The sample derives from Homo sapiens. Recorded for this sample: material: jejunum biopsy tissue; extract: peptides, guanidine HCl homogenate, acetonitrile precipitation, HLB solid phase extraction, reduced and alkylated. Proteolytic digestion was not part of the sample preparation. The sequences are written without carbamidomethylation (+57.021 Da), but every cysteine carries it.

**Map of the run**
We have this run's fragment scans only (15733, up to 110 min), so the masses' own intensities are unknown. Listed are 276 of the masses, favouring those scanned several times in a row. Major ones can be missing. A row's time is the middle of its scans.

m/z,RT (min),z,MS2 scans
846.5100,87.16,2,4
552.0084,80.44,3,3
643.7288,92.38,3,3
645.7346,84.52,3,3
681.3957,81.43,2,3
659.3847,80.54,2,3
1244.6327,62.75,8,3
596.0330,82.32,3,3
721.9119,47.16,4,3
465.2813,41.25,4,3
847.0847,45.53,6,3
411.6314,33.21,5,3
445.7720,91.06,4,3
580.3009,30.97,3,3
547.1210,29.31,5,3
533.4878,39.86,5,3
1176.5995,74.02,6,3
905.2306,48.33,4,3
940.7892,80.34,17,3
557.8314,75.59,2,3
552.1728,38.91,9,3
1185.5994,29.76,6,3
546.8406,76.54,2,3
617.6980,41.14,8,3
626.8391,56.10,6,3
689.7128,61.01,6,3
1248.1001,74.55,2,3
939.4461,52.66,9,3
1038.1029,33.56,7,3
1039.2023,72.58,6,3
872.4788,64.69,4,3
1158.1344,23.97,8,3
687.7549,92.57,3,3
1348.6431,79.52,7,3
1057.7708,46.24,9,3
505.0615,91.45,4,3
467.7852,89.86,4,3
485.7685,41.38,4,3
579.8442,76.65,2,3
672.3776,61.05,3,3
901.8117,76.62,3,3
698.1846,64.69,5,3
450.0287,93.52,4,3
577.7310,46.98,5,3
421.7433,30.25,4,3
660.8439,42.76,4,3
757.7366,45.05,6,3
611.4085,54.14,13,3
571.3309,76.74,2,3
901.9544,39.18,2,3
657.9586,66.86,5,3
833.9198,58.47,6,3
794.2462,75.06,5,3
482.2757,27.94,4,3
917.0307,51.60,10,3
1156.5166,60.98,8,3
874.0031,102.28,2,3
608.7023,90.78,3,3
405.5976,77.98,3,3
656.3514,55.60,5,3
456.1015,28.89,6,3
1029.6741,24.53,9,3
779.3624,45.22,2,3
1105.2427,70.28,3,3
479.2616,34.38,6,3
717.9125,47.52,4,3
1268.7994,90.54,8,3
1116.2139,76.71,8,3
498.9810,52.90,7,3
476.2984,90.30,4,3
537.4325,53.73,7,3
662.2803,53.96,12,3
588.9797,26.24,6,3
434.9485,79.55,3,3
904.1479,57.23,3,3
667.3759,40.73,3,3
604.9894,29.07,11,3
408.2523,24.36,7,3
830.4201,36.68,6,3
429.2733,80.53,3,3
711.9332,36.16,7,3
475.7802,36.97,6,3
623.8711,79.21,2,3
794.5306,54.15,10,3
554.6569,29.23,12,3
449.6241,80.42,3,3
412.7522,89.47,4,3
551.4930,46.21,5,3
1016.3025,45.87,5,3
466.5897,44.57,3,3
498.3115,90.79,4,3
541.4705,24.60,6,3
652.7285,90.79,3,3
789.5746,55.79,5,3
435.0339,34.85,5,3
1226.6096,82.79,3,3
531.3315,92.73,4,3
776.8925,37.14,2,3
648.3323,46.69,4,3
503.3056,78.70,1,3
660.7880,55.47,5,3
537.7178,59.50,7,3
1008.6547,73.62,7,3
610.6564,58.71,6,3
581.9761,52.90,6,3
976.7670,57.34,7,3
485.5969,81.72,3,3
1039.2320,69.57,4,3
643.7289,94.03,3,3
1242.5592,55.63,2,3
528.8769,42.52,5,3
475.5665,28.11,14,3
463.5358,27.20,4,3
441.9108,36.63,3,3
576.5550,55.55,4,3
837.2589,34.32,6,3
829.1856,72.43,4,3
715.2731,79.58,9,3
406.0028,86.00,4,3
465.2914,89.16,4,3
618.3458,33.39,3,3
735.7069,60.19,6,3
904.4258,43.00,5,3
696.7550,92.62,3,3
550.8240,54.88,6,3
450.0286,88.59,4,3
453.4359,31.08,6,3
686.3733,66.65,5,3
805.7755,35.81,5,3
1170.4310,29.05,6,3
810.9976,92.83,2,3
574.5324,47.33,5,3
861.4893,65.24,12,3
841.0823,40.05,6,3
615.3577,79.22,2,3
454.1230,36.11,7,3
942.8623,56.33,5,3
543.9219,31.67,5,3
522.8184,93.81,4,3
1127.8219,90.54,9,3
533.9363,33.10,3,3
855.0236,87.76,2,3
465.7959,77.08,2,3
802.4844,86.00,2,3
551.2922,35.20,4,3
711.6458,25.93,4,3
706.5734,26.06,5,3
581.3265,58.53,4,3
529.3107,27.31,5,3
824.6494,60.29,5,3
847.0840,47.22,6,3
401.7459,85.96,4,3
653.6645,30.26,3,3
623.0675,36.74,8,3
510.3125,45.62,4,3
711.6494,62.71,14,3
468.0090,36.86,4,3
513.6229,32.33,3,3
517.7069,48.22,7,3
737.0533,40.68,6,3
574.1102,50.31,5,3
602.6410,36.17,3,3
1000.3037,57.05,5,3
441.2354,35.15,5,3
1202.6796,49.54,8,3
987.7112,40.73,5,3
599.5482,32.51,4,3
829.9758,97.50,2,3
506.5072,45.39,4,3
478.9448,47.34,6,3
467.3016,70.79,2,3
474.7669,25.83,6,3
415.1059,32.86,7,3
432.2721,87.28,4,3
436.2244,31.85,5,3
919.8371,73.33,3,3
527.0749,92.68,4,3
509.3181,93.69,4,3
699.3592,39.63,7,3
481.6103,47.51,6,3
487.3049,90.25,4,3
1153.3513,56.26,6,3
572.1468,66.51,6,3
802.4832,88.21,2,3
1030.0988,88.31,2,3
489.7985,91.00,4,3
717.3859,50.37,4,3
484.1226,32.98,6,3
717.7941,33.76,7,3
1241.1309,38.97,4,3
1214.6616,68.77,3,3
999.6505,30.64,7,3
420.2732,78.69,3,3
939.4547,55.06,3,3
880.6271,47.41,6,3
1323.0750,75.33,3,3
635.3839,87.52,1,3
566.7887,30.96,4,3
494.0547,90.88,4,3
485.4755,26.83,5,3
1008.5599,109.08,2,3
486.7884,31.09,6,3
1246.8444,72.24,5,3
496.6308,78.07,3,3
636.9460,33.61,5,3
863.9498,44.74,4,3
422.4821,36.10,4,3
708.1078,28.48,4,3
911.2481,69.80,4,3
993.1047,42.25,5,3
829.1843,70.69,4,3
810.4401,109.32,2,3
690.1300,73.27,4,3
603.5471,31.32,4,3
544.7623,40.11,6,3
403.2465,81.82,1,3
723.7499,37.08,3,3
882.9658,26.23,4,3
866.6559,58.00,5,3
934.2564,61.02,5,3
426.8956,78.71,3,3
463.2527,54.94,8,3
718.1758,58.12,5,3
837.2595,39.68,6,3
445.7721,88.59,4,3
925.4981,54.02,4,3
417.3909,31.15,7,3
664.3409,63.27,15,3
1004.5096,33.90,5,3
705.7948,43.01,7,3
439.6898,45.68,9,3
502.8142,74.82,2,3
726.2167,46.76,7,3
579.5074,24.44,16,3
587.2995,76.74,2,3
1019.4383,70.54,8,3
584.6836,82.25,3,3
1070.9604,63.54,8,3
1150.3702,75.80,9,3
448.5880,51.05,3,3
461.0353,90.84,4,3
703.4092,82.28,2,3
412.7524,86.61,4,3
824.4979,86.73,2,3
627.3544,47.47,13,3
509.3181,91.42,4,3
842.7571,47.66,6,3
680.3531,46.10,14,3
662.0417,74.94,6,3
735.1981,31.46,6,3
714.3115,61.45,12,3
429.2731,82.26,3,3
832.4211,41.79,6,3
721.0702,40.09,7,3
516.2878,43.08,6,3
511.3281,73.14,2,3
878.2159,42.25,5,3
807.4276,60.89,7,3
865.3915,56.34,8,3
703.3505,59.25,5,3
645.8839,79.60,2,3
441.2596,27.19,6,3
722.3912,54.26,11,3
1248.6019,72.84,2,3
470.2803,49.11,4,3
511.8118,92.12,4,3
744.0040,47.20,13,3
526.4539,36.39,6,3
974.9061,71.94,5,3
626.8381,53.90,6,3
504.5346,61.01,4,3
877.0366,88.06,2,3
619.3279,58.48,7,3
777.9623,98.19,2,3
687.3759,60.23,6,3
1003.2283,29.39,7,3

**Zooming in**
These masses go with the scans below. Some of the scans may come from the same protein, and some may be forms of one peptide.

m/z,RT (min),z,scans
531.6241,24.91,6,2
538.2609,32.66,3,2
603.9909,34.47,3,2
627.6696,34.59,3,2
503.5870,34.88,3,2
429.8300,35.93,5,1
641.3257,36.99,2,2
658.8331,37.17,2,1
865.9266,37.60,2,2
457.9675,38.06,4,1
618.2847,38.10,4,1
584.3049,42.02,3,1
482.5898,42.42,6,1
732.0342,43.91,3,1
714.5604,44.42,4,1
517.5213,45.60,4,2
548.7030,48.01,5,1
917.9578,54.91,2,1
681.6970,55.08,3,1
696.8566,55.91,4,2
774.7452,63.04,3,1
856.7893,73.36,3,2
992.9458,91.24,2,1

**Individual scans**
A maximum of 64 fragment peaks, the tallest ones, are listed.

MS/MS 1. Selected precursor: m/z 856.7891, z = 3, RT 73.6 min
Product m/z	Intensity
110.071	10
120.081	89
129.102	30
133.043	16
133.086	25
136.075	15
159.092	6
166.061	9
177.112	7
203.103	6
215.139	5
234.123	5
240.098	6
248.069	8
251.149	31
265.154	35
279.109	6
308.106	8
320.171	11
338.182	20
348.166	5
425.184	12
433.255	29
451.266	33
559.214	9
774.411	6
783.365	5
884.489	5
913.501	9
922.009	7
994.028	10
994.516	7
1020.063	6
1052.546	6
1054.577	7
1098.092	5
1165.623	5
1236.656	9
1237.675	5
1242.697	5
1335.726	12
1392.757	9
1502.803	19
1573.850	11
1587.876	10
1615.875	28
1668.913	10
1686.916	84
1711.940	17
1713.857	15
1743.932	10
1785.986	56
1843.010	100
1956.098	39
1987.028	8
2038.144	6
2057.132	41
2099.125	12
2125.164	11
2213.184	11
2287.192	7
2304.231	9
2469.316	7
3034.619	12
Top hit: IHSLPPEGKLGIMELAVGLTSCFV
Confidence in the match: 99%
Fragment annotation: 1843.010 b18+, 120.081 immonium F, 1686.916 b16+, 1785.986 b17+, 2057.132 b20+, 1956.098 b19+, 265.154 y2+, 451.266 b4+, 251.149 b2+, 433.255 b4-H2O+, 1615.875 b15+, 338.182 b3+, 1502.803 b14+, 133.043 immonium C(cam), 425.184 y3+, 2213.184 y21-H2O+, 320.171 b3-H2O+, 1668.913 b16-H2O+, 110.071 immonium H, 2304.231 b22+, 913.501 b18-NH3++, 248.069 SC internal, 308.106 CF internal, 922.009 b18++, 2287.192 b22-NH3+, 774.411 b7+, 1020.063 b20-H2O++, 783.365 y7+, 884.489 b17-H2O++, 215.139 LT internal

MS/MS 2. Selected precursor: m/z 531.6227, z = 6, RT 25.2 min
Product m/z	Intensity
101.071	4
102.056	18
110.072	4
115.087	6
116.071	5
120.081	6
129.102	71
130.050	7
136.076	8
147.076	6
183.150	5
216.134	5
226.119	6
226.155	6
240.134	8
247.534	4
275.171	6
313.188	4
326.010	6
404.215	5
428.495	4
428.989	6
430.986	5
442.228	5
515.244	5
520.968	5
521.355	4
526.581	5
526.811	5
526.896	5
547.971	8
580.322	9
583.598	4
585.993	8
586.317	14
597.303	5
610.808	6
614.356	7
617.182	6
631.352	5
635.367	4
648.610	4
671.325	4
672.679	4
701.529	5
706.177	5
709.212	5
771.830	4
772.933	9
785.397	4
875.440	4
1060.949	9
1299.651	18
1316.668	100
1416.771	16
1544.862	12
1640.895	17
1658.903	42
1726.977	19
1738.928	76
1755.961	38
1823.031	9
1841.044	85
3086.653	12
Top hit: no reliable match

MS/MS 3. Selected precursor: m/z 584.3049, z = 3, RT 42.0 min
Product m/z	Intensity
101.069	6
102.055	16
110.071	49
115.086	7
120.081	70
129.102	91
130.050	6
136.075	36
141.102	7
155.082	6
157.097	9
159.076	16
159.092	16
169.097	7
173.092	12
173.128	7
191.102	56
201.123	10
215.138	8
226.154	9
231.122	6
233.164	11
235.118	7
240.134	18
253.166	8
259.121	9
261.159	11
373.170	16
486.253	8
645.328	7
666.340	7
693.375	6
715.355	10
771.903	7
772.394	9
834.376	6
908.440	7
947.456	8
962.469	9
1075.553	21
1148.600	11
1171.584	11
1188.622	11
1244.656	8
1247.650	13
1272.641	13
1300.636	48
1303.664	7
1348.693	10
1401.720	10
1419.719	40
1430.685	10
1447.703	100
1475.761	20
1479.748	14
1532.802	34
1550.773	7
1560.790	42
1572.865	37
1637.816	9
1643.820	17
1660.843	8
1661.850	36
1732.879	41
Top hit: ASVDLKNTGREEFLTA
Confidence in the match: 99%
Fragment annotation: 1447.703 b13+, 120.081 immonium F, 191.102 y2+, 1300.636 b12+, 1560.790 b14+, 1419.719 a13+, 1661.850 b15+, 1532.802 a14+, 1475.761 y13-H2O+, 240.134 b3-H2O+, 1643.820 b15-H2O+, 373.170 b4+, 159.076 b2+, 102.055 immonium E, 1247.650 y11-H2O+, 1272.641 a12+, 173.092 y2-H2O+, 233.164 FL-CO internal, 1171.584 b11+, 261.159 FL internal, 715.355 b13-H2O++, 1430.685 b13-NH3+, 772.394 b14-NH3++, 215.138 LT internal, 486.253 b5+, 771.903 b14-H2O++

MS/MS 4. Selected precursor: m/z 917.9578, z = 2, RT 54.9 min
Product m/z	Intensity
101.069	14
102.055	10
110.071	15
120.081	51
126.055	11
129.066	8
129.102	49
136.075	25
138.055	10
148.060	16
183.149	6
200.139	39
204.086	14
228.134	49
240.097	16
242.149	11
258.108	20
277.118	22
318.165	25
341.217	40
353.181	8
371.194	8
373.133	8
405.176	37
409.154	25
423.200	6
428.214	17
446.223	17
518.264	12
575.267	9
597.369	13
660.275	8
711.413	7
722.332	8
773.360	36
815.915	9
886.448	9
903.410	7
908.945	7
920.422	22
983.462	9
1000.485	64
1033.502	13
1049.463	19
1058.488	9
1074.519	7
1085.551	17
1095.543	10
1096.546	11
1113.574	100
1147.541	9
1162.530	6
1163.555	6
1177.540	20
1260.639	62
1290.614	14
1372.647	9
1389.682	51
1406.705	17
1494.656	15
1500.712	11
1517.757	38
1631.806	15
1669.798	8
Top hit: NLIKQNCELFEQLGE
Confidence in the match: 99%
Fragment annotation: 1113.574 b9+, 1000.485 b8+, 1260.639 b10+, 1389.682 b11+, 120.081 immonium F, 228.134 b2+, 341.217 b3+, 200.139 a2+, 405.176 FEQ internal, 318.165 y3+, 277.118 FE internal, 258.108 EQ internal, 428.214 y4-H2O+, 446.223 y4+, 240.097 EQ-H2O internal, 148.060 y1+, 597.369 b5+, 518.264 LFEQ internal, 1500.712 b12-NH3+, 1096.546 b9-NH3+, 242.149 QL internal, 102.055 immonium E, 815.915 b13++, 575.267 y5+, 983.462 b8-NH3+, 1372.647 b11-NH3+, 353.181 EQL-H2O internal, 371.194 EQL internal, 722.332 y6+, 908.945 precursor-H2O++, 711.413 b6+

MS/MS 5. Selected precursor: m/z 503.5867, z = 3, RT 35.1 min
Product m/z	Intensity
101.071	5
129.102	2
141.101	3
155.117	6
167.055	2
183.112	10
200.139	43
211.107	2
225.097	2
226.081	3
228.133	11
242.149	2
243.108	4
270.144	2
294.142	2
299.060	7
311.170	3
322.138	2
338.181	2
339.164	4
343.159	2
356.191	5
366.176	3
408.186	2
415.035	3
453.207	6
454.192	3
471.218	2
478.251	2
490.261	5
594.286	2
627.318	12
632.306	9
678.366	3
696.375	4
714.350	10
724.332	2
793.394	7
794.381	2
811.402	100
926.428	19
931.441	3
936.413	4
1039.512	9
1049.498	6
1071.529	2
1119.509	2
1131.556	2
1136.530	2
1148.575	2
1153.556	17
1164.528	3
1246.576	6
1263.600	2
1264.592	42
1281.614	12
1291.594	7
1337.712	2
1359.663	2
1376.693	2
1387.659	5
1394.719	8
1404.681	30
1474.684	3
Top hit: NLQNLDPSHRISD
Confidence in the match: 99%
Fragment annotation: 811.402 y7+, 200.139 a2+, 1264.592 y11-NH3+, 926.428 y8+, 1153.556 y10+, 627.318 y5+, 1281.614 y11+, 228.133 b2+, 714.350 y6+, 632.306 y11-H2O++, 1039.512 y9+, 793.394 y7-H2O+, 453.207 b4-NH3+, 101.071 immonium Q, 490.261 y4+, 356.191 b3+, 339.164 b3-NH3+, 243.108 QN internal, 678.366 PSHRIS internal, 1263.600 y11-H2O+, 225.097 SH internal, 471.218 QNLD internal, 242.149 LQ internal, 478.251 PSHR internal, 794.381 y7-NH3+, 1136.530 y10-NH3+, 211.107 b2-NH3+, 338.181 b3-H2O+, 343.159 NLD internal, 1376.693 y12-H2O+

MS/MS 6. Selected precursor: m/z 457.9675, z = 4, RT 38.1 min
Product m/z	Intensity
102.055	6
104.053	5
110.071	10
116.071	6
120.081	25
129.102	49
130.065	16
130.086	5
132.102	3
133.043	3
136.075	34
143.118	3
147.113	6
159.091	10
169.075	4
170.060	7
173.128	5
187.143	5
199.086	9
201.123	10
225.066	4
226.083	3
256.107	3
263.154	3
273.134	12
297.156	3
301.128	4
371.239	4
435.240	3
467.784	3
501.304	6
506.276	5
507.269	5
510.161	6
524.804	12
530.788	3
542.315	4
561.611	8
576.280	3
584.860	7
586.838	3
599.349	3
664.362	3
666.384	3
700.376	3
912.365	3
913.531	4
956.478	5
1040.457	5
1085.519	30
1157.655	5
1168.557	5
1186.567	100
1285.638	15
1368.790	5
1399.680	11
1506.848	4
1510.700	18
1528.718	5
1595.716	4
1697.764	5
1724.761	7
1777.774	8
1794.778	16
Top hit: NWENVTERYMACKK
Confidence in the match: 99%
Fragment annotation: 1186.567 y9+, 129.102 y1-H2O+, 136.075 immonium Y, 1085.519 y8+, 1510.700 y12-H2O+, 1285.638 y10+, 273.134 a2+, 1399.680 y11+, 159.091 immonium W, 201.123 VT internal, 147.113 y1+, 102.055 immonium E, 506.276 y4+, 1697.764 y13-NH3+, 1528.718 y12+, 130.086 y1-NH3+, 104.053 immonium M, 1168.557 y9-H2O+, 956.478 y7+, 173.128 VT-CO internal, 301.128 b2+, 435.240 y3+, 133.043 immonium C(cam)

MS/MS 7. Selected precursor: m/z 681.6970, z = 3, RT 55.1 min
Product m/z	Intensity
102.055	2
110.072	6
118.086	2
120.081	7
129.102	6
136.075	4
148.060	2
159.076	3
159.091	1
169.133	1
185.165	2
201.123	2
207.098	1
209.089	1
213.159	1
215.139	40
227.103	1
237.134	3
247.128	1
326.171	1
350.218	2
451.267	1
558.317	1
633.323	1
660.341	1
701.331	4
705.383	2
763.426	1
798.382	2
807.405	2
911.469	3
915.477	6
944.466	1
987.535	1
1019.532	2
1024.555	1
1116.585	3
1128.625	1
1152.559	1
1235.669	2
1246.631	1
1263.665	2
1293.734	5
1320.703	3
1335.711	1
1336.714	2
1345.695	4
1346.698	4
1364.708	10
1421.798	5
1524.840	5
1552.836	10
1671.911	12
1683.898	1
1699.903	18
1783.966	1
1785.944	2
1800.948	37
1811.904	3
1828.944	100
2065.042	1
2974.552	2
Top hit: SQRGGSGAPILLRQMFEPV
Confidence in the match: 99%
Fragment annotation: 1828.944 b17+, 215.139 y2+, 1800.948 a17+, 1699.903 b16+, 1671.911 a16+, 1552.836 b15+, 120.081 immonium F, 1421.798 b14+, 1293.734 b13+, 1524.840 a15+, 701.331 b8+, 1811.904 b17-NH3+, 911.469 b10+, 118.086 y1+, 102.055 immonium E, 798.382 b9+, 1019.532 y8+, 1024.555 b11+, 326.171 y3-H2O+, 227.103 EP internal

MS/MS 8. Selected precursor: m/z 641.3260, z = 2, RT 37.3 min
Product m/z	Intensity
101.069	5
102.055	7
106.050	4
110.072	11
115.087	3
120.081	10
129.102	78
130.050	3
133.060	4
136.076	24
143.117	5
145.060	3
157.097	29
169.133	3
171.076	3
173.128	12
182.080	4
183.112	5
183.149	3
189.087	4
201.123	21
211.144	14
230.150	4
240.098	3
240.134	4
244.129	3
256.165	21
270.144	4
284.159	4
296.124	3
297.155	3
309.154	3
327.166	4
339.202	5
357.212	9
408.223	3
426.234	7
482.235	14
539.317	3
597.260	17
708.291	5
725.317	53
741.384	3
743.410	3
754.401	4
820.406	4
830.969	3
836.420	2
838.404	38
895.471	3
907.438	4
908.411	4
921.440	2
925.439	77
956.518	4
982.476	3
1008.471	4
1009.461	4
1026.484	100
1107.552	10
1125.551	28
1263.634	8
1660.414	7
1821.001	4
Top hit: GVVTSIQDRYGS
Confidence in the match: 99%
Fragment annotation: 1026.484 y9+, 129.102 a2+, 925.439 y8+, 725.317 y6+, 838.404 y7+, 157.097 b2+, 1125.551 y10+, 136.076 immonium Y, 201.123 VT internal, 256.165 b3+, 597.260 y5+, 482.235 y4+, 173.128 VT-CO internal, 357.212 b4+, 426.234 b5-H2O+, 183.112 VT-H2O internal, 339.202 b4-H2O+, 708.291 y6-NH3+, 1008.471 y9-H2O+, 956.518 b9+, 106.050 y1+, 1009.461 y9-NH3+, 189.087 TS internal, 908.411 y8-NH3+, 145.060 y2-H2O+, 539.317 b6-H2O+, 171.076 TS-H2O internal

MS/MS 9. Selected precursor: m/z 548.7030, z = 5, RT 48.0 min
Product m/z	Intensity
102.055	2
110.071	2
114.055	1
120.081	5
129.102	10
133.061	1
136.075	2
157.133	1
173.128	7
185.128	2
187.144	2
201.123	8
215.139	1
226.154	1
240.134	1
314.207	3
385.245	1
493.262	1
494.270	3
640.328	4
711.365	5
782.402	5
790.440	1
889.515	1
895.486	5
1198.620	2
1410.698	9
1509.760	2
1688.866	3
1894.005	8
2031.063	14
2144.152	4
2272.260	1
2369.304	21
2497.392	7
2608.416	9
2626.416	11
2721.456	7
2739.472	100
Top hit: [Acetyl]-AEKPKLHYSNIRGRMESIRWLL
Confidence in the match: 90%
Fragment annotation: 2739.472 precursor+, 2369.304 y19+, 2031.063 y16+, 2626.416 y21+, 2608.416 b21+, 1894.005 y15+, 2497.392 y20+, 2144.152 y17+, 110.071 immonium H, 102.055 immonium E, 136.075 immonium Y, 114.055 b1+, 385.245 y6-H2O++, 790.440 y19+++, 2272.260 y18+

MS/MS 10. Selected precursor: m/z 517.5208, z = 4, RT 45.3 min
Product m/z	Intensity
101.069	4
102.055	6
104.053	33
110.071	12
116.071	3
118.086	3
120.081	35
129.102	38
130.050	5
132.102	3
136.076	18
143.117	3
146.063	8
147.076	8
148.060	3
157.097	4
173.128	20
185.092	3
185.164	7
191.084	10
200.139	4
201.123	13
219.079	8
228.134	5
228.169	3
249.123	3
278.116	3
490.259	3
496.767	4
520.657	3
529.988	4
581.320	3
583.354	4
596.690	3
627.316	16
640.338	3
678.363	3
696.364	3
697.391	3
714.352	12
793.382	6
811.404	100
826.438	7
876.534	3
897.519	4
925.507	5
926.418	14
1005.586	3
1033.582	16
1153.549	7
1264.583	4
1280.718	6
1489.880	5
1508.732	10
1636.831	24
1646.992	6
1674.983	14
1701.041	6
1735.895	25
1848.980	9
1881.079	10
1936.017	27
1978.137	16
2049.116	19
Against scan 5, the neutral mass is about 558.32 Da heavier. The peaks in common include that scan's y4+, y5+, y6+, y7+, y8+ and y10+.
Top hit: MSIVKNLQNLDPSHRISD
Confidence in the match: 99%
Fragment annotation: 811.404 y7+, 104.053 immonium M, 1936.017 y17+, 1735.895 y15+, 1636.831 y14+, 173.128 SI-CO internal, 627.316 y5+, 926.418 y8+, 201.123 SI internal, 110.071 immonium H, 714.352 y6+, 191.084 a2+, 1508.732 y13+, 1848.980 y16+, 219.079 b2+, 1153.549 y10+, 793.382 y7-H2O+, 228.134 NL internal, 157.097 PS-CO internal, 101.069 immonium Q, 1264.583 y11-NH3+, 200.139 NL-CO internal, 185.092 PS internal, 678.363 PSHRIS internal, 490.259 y4+, 228.169 VK internal

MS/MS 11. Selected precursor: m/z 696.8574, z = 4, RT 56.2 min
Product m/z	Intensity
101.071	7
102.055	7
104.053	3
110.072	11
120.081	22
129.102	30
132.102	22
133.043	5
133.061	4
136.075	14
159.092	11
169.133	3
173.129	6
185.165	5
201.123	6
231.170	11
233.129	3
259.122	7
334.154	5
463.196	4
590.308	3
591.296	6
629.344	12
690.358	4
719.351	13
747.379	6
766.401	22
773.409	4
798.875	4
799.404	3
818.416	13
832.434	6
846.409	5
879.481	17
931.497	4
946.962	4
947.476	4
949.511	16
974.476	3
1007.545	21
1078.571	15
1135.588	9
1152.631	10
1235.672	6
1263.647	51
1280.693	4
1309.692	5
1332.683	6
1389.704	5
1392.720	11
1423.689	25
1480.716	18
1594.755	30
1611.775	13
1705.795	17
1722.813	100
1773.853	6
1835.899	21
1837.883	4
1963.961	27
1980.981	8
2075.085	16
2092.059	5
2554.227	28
Top hit: MREIVHIQAGQCGNQIGAKFWEVI
Confidence in the match: 50%
Alternatives: MREIVHLQAGQCGNQIGAKFWEVI [50%]
These differ only by I and L, which have the same mass.
Fragment annotation, assuming the first: 1722.813 b15+, 1263.647 b11+, 1594.755 b14+, 2554.227 b22+, 1963.961 b18+, 1423.689 b12+, 120.081 immonium F, 132.102 y1+, 766.401 b6+, 1007.545 b8+, 1835.899 b16+, 1480.716 b13+, 1705.795 b15-NH3+, 879.481 b7+, 949.511 y8+, 1078.571 b9+, 719.351 y19+++, 629.344 b5+, 110.072 immonium H, 231.170 y2+, 159.092 immonium W, 1135.588 b10+, 101.071 immonium Q, 102.055 immonium E, 1235.672 a11+, 2092.059 b19+, 133.043 immonium C(cam), 334.154 FW internal, 946.962 b17++, 463.196 FWE internal, 931.497 y8-H2O+, 104.053 immonium M

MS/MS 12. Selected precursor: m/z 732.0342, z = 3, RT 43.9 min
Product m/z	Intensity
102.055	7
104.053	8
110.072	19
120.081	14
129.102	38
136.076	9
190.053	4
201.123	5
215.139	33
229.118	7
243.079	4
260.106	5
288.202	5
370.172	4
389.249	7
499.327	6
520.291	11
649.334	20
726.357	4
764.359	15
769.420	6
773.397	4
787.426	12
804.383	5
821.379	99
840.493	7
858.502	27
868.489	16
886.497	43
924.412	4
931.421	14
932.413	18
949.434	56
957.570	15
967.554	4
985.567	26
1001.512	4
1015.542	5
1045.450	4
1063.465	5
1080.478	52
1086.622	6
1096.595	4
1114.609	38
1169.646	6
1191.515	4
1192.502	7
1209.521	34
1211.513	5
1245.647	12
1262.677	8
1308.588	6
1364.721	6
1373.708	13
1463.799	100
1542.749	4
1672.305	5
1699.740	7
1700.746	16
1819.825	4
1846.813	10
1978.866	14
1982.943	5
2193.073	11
Top hit: [Acetyl]-SKKISGGSVVEMQGDEMTRI
Confidence in the match: 80%
Alternatives: SKK[Acetyl]ISGGSVVEMQGDEMTRI [10%]; SK[Acetyl]KISGGSVVEMQGDEMTRI [10%]
The doubt is over which residue is modified.
Fragment annotation, assuming the first: 821.379 y7+, 949.434 y8+, 1080.478 y9+, 886.497 b9+, 1114.609 b11+, 1209.521 y10+, 858.502 a9+, 985.567 b10+, 649.334 y5+, 932.413 y8-NH3+, 868.489 b9-H2O+, 764.359 y6+, 957.570 a10+, 931.421 y8-H2O+, 1373.708 b13+, 787.426 b8+, 1245.647 b12+, 520.291 y4+, 104.053 immonium M, 229.118 VE internal, 389.249 y3+, 1192.502 y10-NH3+, 102.055 a1+, 769.420 b8-H2O+, 1308.588 y11+, 499.327 b4+, 288.202 y2+, 201.123 IS internal, 260.106 MQ internal, 967.554 b10-H2O+, 1191.515 y10-H2O+, 726.357 precursor-NH3+++, 1096.595 b11-H2O+

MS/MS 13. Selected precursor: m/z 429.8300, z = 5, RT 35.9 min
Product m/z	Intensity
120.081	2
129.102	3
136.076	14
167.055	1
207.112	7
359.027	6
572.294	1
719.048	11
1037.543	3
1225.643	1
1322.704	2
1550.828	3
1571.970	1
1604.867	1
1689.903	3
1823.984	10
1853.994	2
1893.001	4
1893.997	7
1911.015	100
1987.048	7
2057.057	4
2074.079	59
Top hit: AYGFRGPGPQLRRGWRPSS
Confidence in the match: 60%
Fragment annotation: 1911.015 y17+, 2074.079 y18+, 136.076 immonium Y, 207.112 a2+, 1893.997 y17-NH3+, 1893.001 y17-H2O+, 2057.057 y18-NH3+, 1037.543 y18++, 1550.828 y14+, 1689.903 y15-NH3+, 1853.994 y16+, 120.081 immonium F, 1322.704 y11-NH3+, 1225.643 y10-NH3+

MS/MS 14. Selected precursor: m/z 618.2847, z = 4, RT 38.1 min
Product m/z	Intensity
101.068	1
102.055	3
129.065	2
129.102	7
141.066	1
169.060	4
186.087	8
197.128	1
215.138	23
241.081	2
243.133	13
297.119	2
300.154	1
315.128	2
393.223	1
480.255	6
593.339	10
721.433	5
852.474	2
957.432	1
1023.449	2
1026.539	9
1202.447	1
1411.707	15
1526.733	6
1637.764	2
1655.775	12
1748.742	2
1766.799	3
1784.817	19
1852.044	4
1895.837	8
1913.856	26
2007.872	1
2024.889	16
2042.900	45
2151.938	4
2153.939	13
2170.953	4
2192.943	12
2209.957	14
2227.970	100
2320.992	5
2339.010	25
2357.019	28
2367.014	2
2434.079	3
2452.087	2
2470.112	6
Top hit: LEGQEEEEDNRDSSMKLSFRA
Confidence in the match: 99%
Fragment annotation: 2227.970 y19+, 2042.900 y17+, 2357.019 y20+, 1913.856 y16+, 2339.010 y20-H2O+, 215.138 a2+, 1784.817 y15+, 2024.889 y17-H2O+, 1411.707 y12+, 2209.957 y19-H2O+, 2153.939 y18-NH3+, 243.133 b2+, 1655.775 y14+, 593.339 y5+, 1026.539 y9+, 1895.837 y16-H2O+, 186.087 GQ internal, 480.255 y4+, 1526.733 y13+, 2470.112 precursor+, 721.433 y6+, 2170.953 y18+, 1766.799 y15-H2O+, 102.055 immonium E, 852.474 y7+, 315.128 EGQ internal, 297.119 EGQ-H2O internal, 1637.764 y14-H2O+, 300.154 b3+, 957.432 y16++, 393.223 y3+

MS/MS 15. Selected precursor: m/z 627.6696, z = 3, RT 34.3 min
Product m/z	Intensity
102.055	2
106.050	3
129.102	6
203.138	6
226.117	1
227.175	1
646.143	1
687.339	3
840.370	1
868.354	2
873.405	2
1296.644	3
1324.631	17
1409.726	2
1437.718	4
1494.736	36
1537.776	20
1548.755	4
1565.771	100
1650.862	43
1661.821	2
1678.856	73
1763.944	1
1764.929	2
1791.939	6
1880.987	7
Top hit: VSQRTDGESRAHLGALLA
Confidence in the match: 90%
Fragment annotation: 1565.771 b15+, 1678.856 b16+, 1650.862 a16+, 1494.736 b14+, 1537.776 a15+, 1324.631 b12+, 1880.987 precursor+, 1791.939 b17+, 203.138 y2+, 1437.718 b13+, 1548.755 b15-NH3+, 687.339 b6+, 1296.644 a12+, 1661.821 b16-NH3+, 873.405 b8+, 102.055 immonium E, 1409.726 a13+, 1763.944 a17+, 227.175 LL internal

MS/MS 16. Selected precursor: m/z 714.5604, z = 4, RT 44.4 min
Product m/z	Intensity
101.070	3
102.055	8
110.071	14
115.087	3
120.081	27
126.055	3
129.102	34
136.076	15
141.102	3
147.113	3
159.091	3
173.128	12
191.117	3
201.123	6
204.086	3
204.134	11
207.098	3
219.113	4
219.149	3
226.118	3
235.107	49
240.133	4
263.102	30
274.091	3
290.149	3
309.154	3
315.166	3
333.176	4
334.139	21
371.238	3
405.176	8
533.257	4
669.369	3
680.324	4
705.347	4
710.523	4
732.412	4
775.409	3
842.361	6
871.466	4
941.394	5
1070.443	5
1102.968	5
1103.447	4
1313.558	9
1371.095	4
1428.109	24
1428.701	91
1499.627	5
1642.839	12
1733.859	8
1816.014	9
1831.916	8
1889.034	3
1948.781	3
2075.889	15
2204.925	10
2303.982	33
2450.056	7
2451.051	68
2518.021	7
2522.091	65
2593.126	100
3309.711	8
Top hit: DFAAFVEKCCKADDKETCFAEEGK
Confidence in the match: 99%
Fragment annotation: 2593.126 y22+, 2451.051 y20+, 2522.091 y21+, 235.107 a2+, 129.102 y1-H2O+, 2303.982 y19+, 263.102 b2+, 120.081 immonium F, 1428.109 precursor++, 334.139 b3+, 2075.889 y17+, 204.134 y2+, 2204.925 y18+, 1313.558 y11+, 405.176 b4+, 102.055 immonium E, 941.394 y8+, 1499.627 y13+, 1070.443 y9+, 1102.968 y18++, 680.324 y6+, 219.113 FA internal, 533.257 y5+, 333.176 y3+, 290.149 FAA internal, 191.117 FA-CO internal, 147.113 y1+, 315.166 y3-H2O+

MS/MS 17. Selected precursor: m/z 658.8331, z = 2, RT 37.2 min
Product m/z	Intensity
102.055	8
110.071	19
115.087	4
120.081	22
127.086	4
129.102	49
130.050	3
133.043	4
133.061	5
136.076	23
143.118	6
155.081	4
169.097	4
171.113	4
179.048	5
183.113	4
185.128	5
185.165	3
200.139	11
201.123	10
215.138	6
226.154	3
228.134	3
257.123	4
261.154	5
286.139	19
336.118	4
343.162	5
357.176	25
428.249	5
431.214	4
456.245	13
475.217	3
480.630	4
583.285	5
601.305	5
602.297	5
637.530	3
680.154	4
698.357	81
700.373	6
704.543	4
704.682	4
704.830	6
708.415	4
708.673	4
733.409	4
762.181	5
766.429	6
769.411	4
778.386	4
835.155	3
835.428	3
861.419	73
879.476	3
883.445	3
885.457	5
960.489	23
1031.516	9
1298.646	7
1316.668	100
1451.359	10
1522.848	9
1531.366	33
Top hit: GDIAVYPSGNARP
Confidence in the match: 90%
Fragment annotation: 698.357 y7+, 861.419 y8+, 357.176 b4+, 136.076 immonium Y, 960.489 y9+, 286.139 b3+, 456.245 b5+, 1031.516 y10+, 601.305 y6+, 428.249 a5+, 431.214 y8++

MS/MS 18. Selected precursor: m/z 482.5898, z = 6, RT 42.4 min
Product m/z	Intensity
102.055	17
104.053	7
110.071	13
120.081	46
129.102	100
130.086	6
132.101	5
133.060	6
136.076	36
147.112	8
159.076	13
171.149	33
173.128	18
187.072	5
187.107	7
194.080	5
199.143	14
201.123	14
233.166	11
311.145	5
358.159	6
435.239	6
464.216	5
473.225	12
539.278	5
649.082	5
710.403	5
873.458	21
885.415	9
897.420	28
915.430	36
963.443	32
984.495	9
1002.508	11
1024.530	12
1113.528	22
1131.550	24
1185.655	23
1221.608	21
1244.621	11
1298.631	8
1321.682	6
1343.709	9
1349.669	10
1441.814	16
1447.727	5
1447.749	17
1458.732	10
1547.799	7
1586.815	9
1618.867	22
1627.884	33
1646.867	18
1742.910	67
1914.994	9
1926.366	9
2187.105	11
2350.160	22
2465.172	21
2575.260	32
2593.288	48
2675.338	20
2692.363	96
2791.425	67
Top hit: VVVKDYGKESQAKDVIEEYFKCKK
Confidence in the match: 99%
Fragment annotation: 129.102 y1-H2O+, 2692.363 y22+, 2791.425 y23+, 1742.910 b16-NH3+, 2593.288 y21+, 120.081 immonium F, 136.076 immonium Y, 171.149 a2+, 2575.260 y21-H2O+, 1131.550 y8+, 2350.160 y19+, 1113.528 y8-H2O+, 1618.867 a15+, 873.458 y6+, 2465.172 y20+, 2675.338 y22-NH3+, 1646.867 b15+, 102.055 immonium E, 199.143 b2+, 1244.621 y9+, 2187.105 y18+, 1002.508 y7+, 1458.732 y11+, 984.495 y7-H2O+, 1343.709 y10+, 1586.815 y12+, 147.112 y1+, 1547.799 b14+, 130.086 y1-NH3+, 435.239 y3+, 710.403 y5+

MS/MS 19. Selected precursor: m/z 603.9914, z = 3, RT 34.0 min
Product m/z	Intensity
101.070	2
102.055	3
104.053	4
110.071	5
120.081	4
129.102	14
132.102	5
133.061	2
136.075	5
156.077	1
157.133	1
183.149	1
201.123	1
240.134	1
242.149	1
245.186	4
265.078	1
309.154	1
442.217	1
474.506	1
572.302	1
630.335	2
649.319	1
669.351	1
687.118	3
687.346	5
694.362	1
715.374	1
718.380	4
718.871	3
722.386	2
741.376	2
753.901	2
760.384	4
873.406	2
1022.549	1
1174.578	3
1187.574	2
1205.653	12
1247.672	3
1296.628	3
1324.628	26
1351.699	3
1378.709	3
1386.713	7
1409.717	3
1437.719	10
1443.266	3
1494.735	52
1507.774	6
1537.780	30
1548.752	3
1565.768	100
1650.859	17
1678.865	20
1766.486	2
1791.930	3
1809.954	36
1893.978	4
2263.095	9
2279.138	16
Relative to scan 15, the neutral mass is about 71.03 Da lighter. Recurring here: that scan's b6+, b8+, b12+, b13+, b14+, b15+ and b16+. Moved by the same mass: that scan's y2+ to 132.102 (y1+ here).
Top hit: VSQRTDGESRAHLGALL
Confidence in the match: 99%
Fragment annotation: 1565.768 b15+, 1494.735 b14+, 1809.954 precursor+, 1537.780 a15+, 1324.628 b12+, 1678.865 b16+, 1650.859 a16+, 1437.719 b13+, 687.346 b6+, 132.102 y1+, 110.071 immonium H, 245.186 y2+, 1409.717 a13+, 102.055 immonium E, 1548.752 b15-NH3+, 101.070 immonium Q, 1187.574 b11+, 873.406 b8+, 242.149 LGA internal

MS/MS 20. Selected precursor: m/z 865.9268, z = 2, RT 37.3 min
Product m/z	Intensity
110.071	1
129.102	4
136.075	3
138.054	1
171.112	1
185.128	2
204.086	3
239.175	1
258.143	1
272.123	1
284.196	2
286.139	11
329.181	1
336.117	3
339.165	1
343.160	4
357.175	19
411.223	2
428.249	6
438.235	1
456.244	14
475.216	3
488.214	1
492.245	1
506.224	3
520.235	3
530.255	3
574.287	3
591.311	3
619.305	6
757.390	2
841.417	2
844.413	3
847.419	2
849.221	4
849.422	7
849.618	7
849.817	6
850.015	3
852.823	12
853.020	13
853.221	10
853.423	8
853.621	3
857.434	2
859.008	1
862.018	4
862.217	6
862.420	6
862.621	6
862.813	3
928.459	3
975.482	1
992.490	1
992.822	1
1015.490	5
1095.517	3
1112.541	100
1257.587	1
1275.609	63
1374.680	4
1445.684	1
Against scan 17, this peptide measures about 414.19 Da heavier. The peaks in common include scan 17's b3+, b4+ and b5+. Shifted by that mass: that scan's y6+ to 1015.490 (y12+ here), y7+ to 1112.541 (y13+ here), y8+ to 1275.609 (y14+ here), y9+ to 1374.680 (y15+ here).
Top hit: GDIAVYPSGNARPTGGAGA
Confidence in the match: 90%
Fragment annotation: 1112.541 y13+, 1275.609 y14+, 357.175 b4+, 456.244 b5+, 286.139 b3+, 853.423 y10-H2O+, 428.249 a5+, 619.305 b6+, 1015.490 y12+, 1374.680 y15+, 136.075 immonium Y, 928.459 y11+, 591.311 a6+, 530.255 y7+, 1095.517 y13-NH3+, 284.196 IAV internal, 185.128 IA internal, 757.390 y9+, 258.143 a3+, 171.112 AV internal, 329.181 a4+, 1257.587 y14-H2O+, 438.235 b5-H2O+, 339.165 b4-H2O+

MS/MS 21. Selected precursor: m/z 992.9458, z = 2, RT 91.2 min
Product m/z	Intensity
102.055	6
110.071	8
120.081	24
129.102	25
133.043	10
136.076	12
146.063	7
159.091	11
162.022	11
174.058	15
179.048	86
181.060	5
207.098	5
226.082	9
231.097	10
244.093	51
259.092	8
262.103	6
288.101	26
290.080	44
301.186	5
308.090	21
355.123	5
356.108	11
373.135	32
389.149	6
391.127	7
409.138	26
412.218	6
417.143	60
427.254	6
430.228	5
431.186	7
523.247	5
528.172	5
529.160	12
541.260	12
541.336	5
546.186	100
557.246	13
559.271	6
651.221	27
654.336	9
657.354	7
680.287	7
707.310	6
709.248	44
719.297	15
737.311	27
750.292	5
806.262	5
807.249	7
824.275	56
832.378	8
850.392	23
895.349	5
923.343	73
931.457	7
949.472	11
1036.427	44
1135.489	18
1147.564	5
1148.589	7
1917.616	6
Top hit: [Acetyl]-MNEEYDVIVLGTGLTEC
Confidence in the match: 99%
Fragment annotation: 546.186 b4+, 179.048 y1+, 923.343 b7+, 417.143 b3+, 824.275 b6+, 244.093 NE internal, 290.080 y2-H2O+, 1036.427 b8+, 709.248 b5+, 373.135 NEE internal, 737.311 y7+, 409.138 y3+, 288.101 b2+, 850.392 y8+, 308.090 y2+, 1135.489 b9+, 719.297 y7-H2O+, 174.058 b1+, 529.160 b4-NH3+, 136.076 immonium Y, 949.472 y9+, 231.097 TE internal, 133.043 immonium C(cam), 226.082 NE-H2O internal, 832.378 y8-H2O+, 259.092 EE internal, 931.457 y9-H2O+, 391.127 y3-H2O+, 807.249 b6-NH3+, 680.287 y6+, 146.063 a1+, 427.254 DVIV internal, 389.149 a3+, 102.055 immonium E, 355.123 NEE-H2O internal, 528.172 b4-H2O+, 895.349 a7+, 806.262 b6-H2O+

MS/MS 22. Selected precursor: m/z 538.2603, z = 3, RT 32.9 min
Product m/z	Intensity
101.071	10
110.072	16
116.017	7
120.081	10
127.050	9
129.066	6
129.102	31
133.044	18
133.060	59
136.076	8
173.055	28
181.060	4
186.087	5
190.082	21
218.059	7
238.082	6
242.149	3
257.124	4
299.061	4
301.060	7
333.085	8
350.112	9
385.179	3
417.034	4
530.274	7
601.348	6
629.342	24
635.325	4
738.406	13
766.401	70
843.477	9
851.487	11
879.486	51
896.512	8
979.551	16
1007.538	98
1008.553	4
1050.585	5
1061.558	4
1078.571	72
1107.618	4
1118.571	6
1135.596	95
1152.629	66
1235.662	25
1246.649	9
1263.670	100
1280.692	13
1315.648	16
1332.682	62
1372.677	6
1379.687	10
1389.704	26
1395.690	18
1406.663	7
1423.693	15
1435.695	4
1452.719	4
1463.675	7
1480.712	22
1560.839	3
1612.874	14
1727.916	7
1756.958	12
Top hit: MREIVHIQAGQCGN
Confidence in the match: 50%
Alternatives: MREIVHLQAGQCGN [50%]
These differ only by I and L, which have the same mass.
Fragment annotation, assuming the first: 1263.670 b11+, 1007.538 b8+, 1135.596 b10+, 1078.571 b9+, 766.401 b6+, 133.060 y1+, 879.486 b7+, 173.055 y2-NH3+, 1235.662 a11+, 629.342 b5+, 1480.712 b13+, 190.082 y2+, 1395.690 a12+, 133.044 immonium C(cam), 110.072 immonium H, 979.551 a8+, 1423.693 b12+, 738.406 a6+, 851.487 a7+, 101.071 immonium Q, 350.112 y3+, 333.085 y3-NH3+, 218.059 CG internal, 1463.675 b13-NH3+, 1406.663 b12-NH3+, 530.274 b4+, 1118.571 b10-NH3+, 129.066 AG internal, 601.348 a5+, 186.087 GQ internal, 1050.585 a9+, 257.124 b4-NH3++, 1061.558 b9-NH3+, 1452.719 a13+, 385.179 QAGQ internal, 242.149 IQ internal

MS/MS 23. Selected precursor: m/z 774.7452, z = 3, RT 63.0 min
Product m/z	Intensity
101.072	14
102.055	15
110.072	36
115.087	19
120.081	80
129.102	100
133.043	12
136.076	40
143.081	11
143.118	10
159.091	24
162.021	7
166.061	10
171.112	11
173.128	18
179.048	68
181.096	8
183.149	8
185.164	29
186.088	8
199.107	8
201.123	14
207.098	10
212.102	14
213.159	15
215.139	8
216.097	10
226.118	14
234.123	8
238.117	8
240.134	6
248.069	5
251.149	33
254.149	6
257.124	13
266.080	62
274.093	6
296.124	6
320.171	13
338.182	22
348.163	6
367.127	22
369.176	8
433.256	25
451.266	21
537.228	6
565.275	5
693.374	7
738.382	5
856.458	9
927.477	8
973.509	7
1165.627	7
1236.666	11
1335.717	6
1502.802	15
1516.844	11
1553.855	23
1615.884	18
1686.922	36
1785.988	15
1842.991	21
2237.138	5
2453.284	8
Compared with scan 1, this peptide measures about 246.13 Da lighter. The peaks in common include that scan's b2+, b3+, b4+, b14+, b15+, b16+ and b17+. Moved by the same mass: that scan's y3+ to 179.048 (y1+ here), y7+ to 537.228 (y5+ here).
Top hit: IHSLPPEGKLGIMELAVGLTSC
Confidence in the match: 99%
Fragment annotation: 179.048 y1+, 266.080 y2+, 110.072 immonium H, 1686.922 b16+, 251.149 b2+, 433.256 b4-H2O+, 338.182 b3+, 367.127 y3+, 451.266 b4+, 1615.884 b15+, 1502.802 b14+, 102.055 immonium E, 1785.988 b17+, 320.171 b3-H2O+, 133.043 immonium C(cam), 927.477 y18-H2O++, 537.228 y5+, 248.069 y2-H2O+

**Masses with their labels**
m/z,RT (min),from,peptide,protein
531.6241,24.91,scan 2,unassigned,-
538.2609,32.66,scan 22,MREIVHIQAGQCGN (I or L uncertain),TUBB3 (or a close relative)
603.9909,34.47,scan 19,VSQRTDGESRAHLGALL,CCK
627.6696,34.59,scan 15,VSQRTDGESRAHLGALLA,CCK
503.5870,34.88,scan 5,NLQNLDPSHRISD,CCK
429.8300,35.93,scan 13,AYGFRGPGPQLRRGWRPSS (uncertain),"CHGA, if the peptide is right"
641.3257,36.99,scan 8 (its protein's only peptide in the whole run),GVVTSIQDRYGS,ARFGAP3 (rests on one peptide)
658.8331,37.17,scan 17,GDIAVYPSGNARP,HMGCS2
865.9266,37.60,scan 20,GDIAVYPSGNARPTGGAGA,HMGCS2
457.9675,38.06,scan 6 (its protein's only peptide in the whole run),NWENVTERYMACKK,SOD2 (rests on one peptide)
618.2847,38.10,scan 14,LEGQEEEEDNRDSSMKLSFRA,CHGA
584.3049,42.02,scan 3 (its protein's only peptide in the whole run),ASVDLKNTGREEFLTA,FCGBP (rests on one peptide)
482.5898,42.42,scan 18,VVVKDYGKESQAKDVIEEYFKCKK,RPS12
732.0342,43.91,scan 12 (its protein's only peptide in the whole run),[Acetyl]-SKKISGGSVVEMQGDEMTRI (site uncertain),IDH1 (rests on one peptide)
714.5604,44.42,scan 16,DFAAFVEKCCKADDKETCFAEEGK,ALB
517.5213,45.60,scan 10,MSIVKNLQNLDPSHRISD,CCK
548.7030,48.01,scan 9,[Acetyl]-AEKPKLHYSNIRGRMESIRWLL,GSTA2
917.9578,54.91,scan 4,NLIKQNCELFEQLGE,ALB
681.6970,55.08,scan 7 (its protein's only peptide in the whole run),SQRGGSGAPILLRQMFEPV,ETHE1 (rests on one peptide)
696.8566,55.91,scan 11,MREIVHIQAGQCGNQIGAKFWEVI (I or L uncertain),TUBB3 (or a close relative)
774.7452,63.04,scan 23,IHSLPPEGKLGIMELAVGLTSC,COX8A
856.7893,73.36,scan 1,IHSLPPEGKLGIMELAVGLTSCFV,COX8A
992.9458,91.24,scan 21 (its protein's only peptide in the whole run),[Acetyl]-MNEEYDVIVLGTGLTEC,GDI2 (rests on one peptide)

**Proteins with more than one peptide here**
- Scans 1 and 23: 2 peptides of Cytochrome c oxidase subunit 8A, mitochondrial (COX8A, P10176). These scans cover residues 26-49 of its 69 residues.
- Scans 4 and 16: 2 peptides of Albumin (ALB, P02768). These scans cover residues 410-424 and 574-597 of its 609 residues.
- Scans 5, 10, 15 and 19: 4 peptides of Cholecystokinin (CCK, P06307). These scans cover residues 46-63 and 77-94 of its 115 residues.
- Scans 11 and 22: 2 peptides of Tubulin beta-3 chain (TUBB3, Q13509). These scans cover residues 1-24 of its 450 residues. Each could also come from a close relative.
- Scans 17 and 20: 2 peptides of Hydroxymethylglutaryl-CoA synthase, mitochondrial (HMGCS2, P54868). These scans cover residues 195-213 of its 508 residues.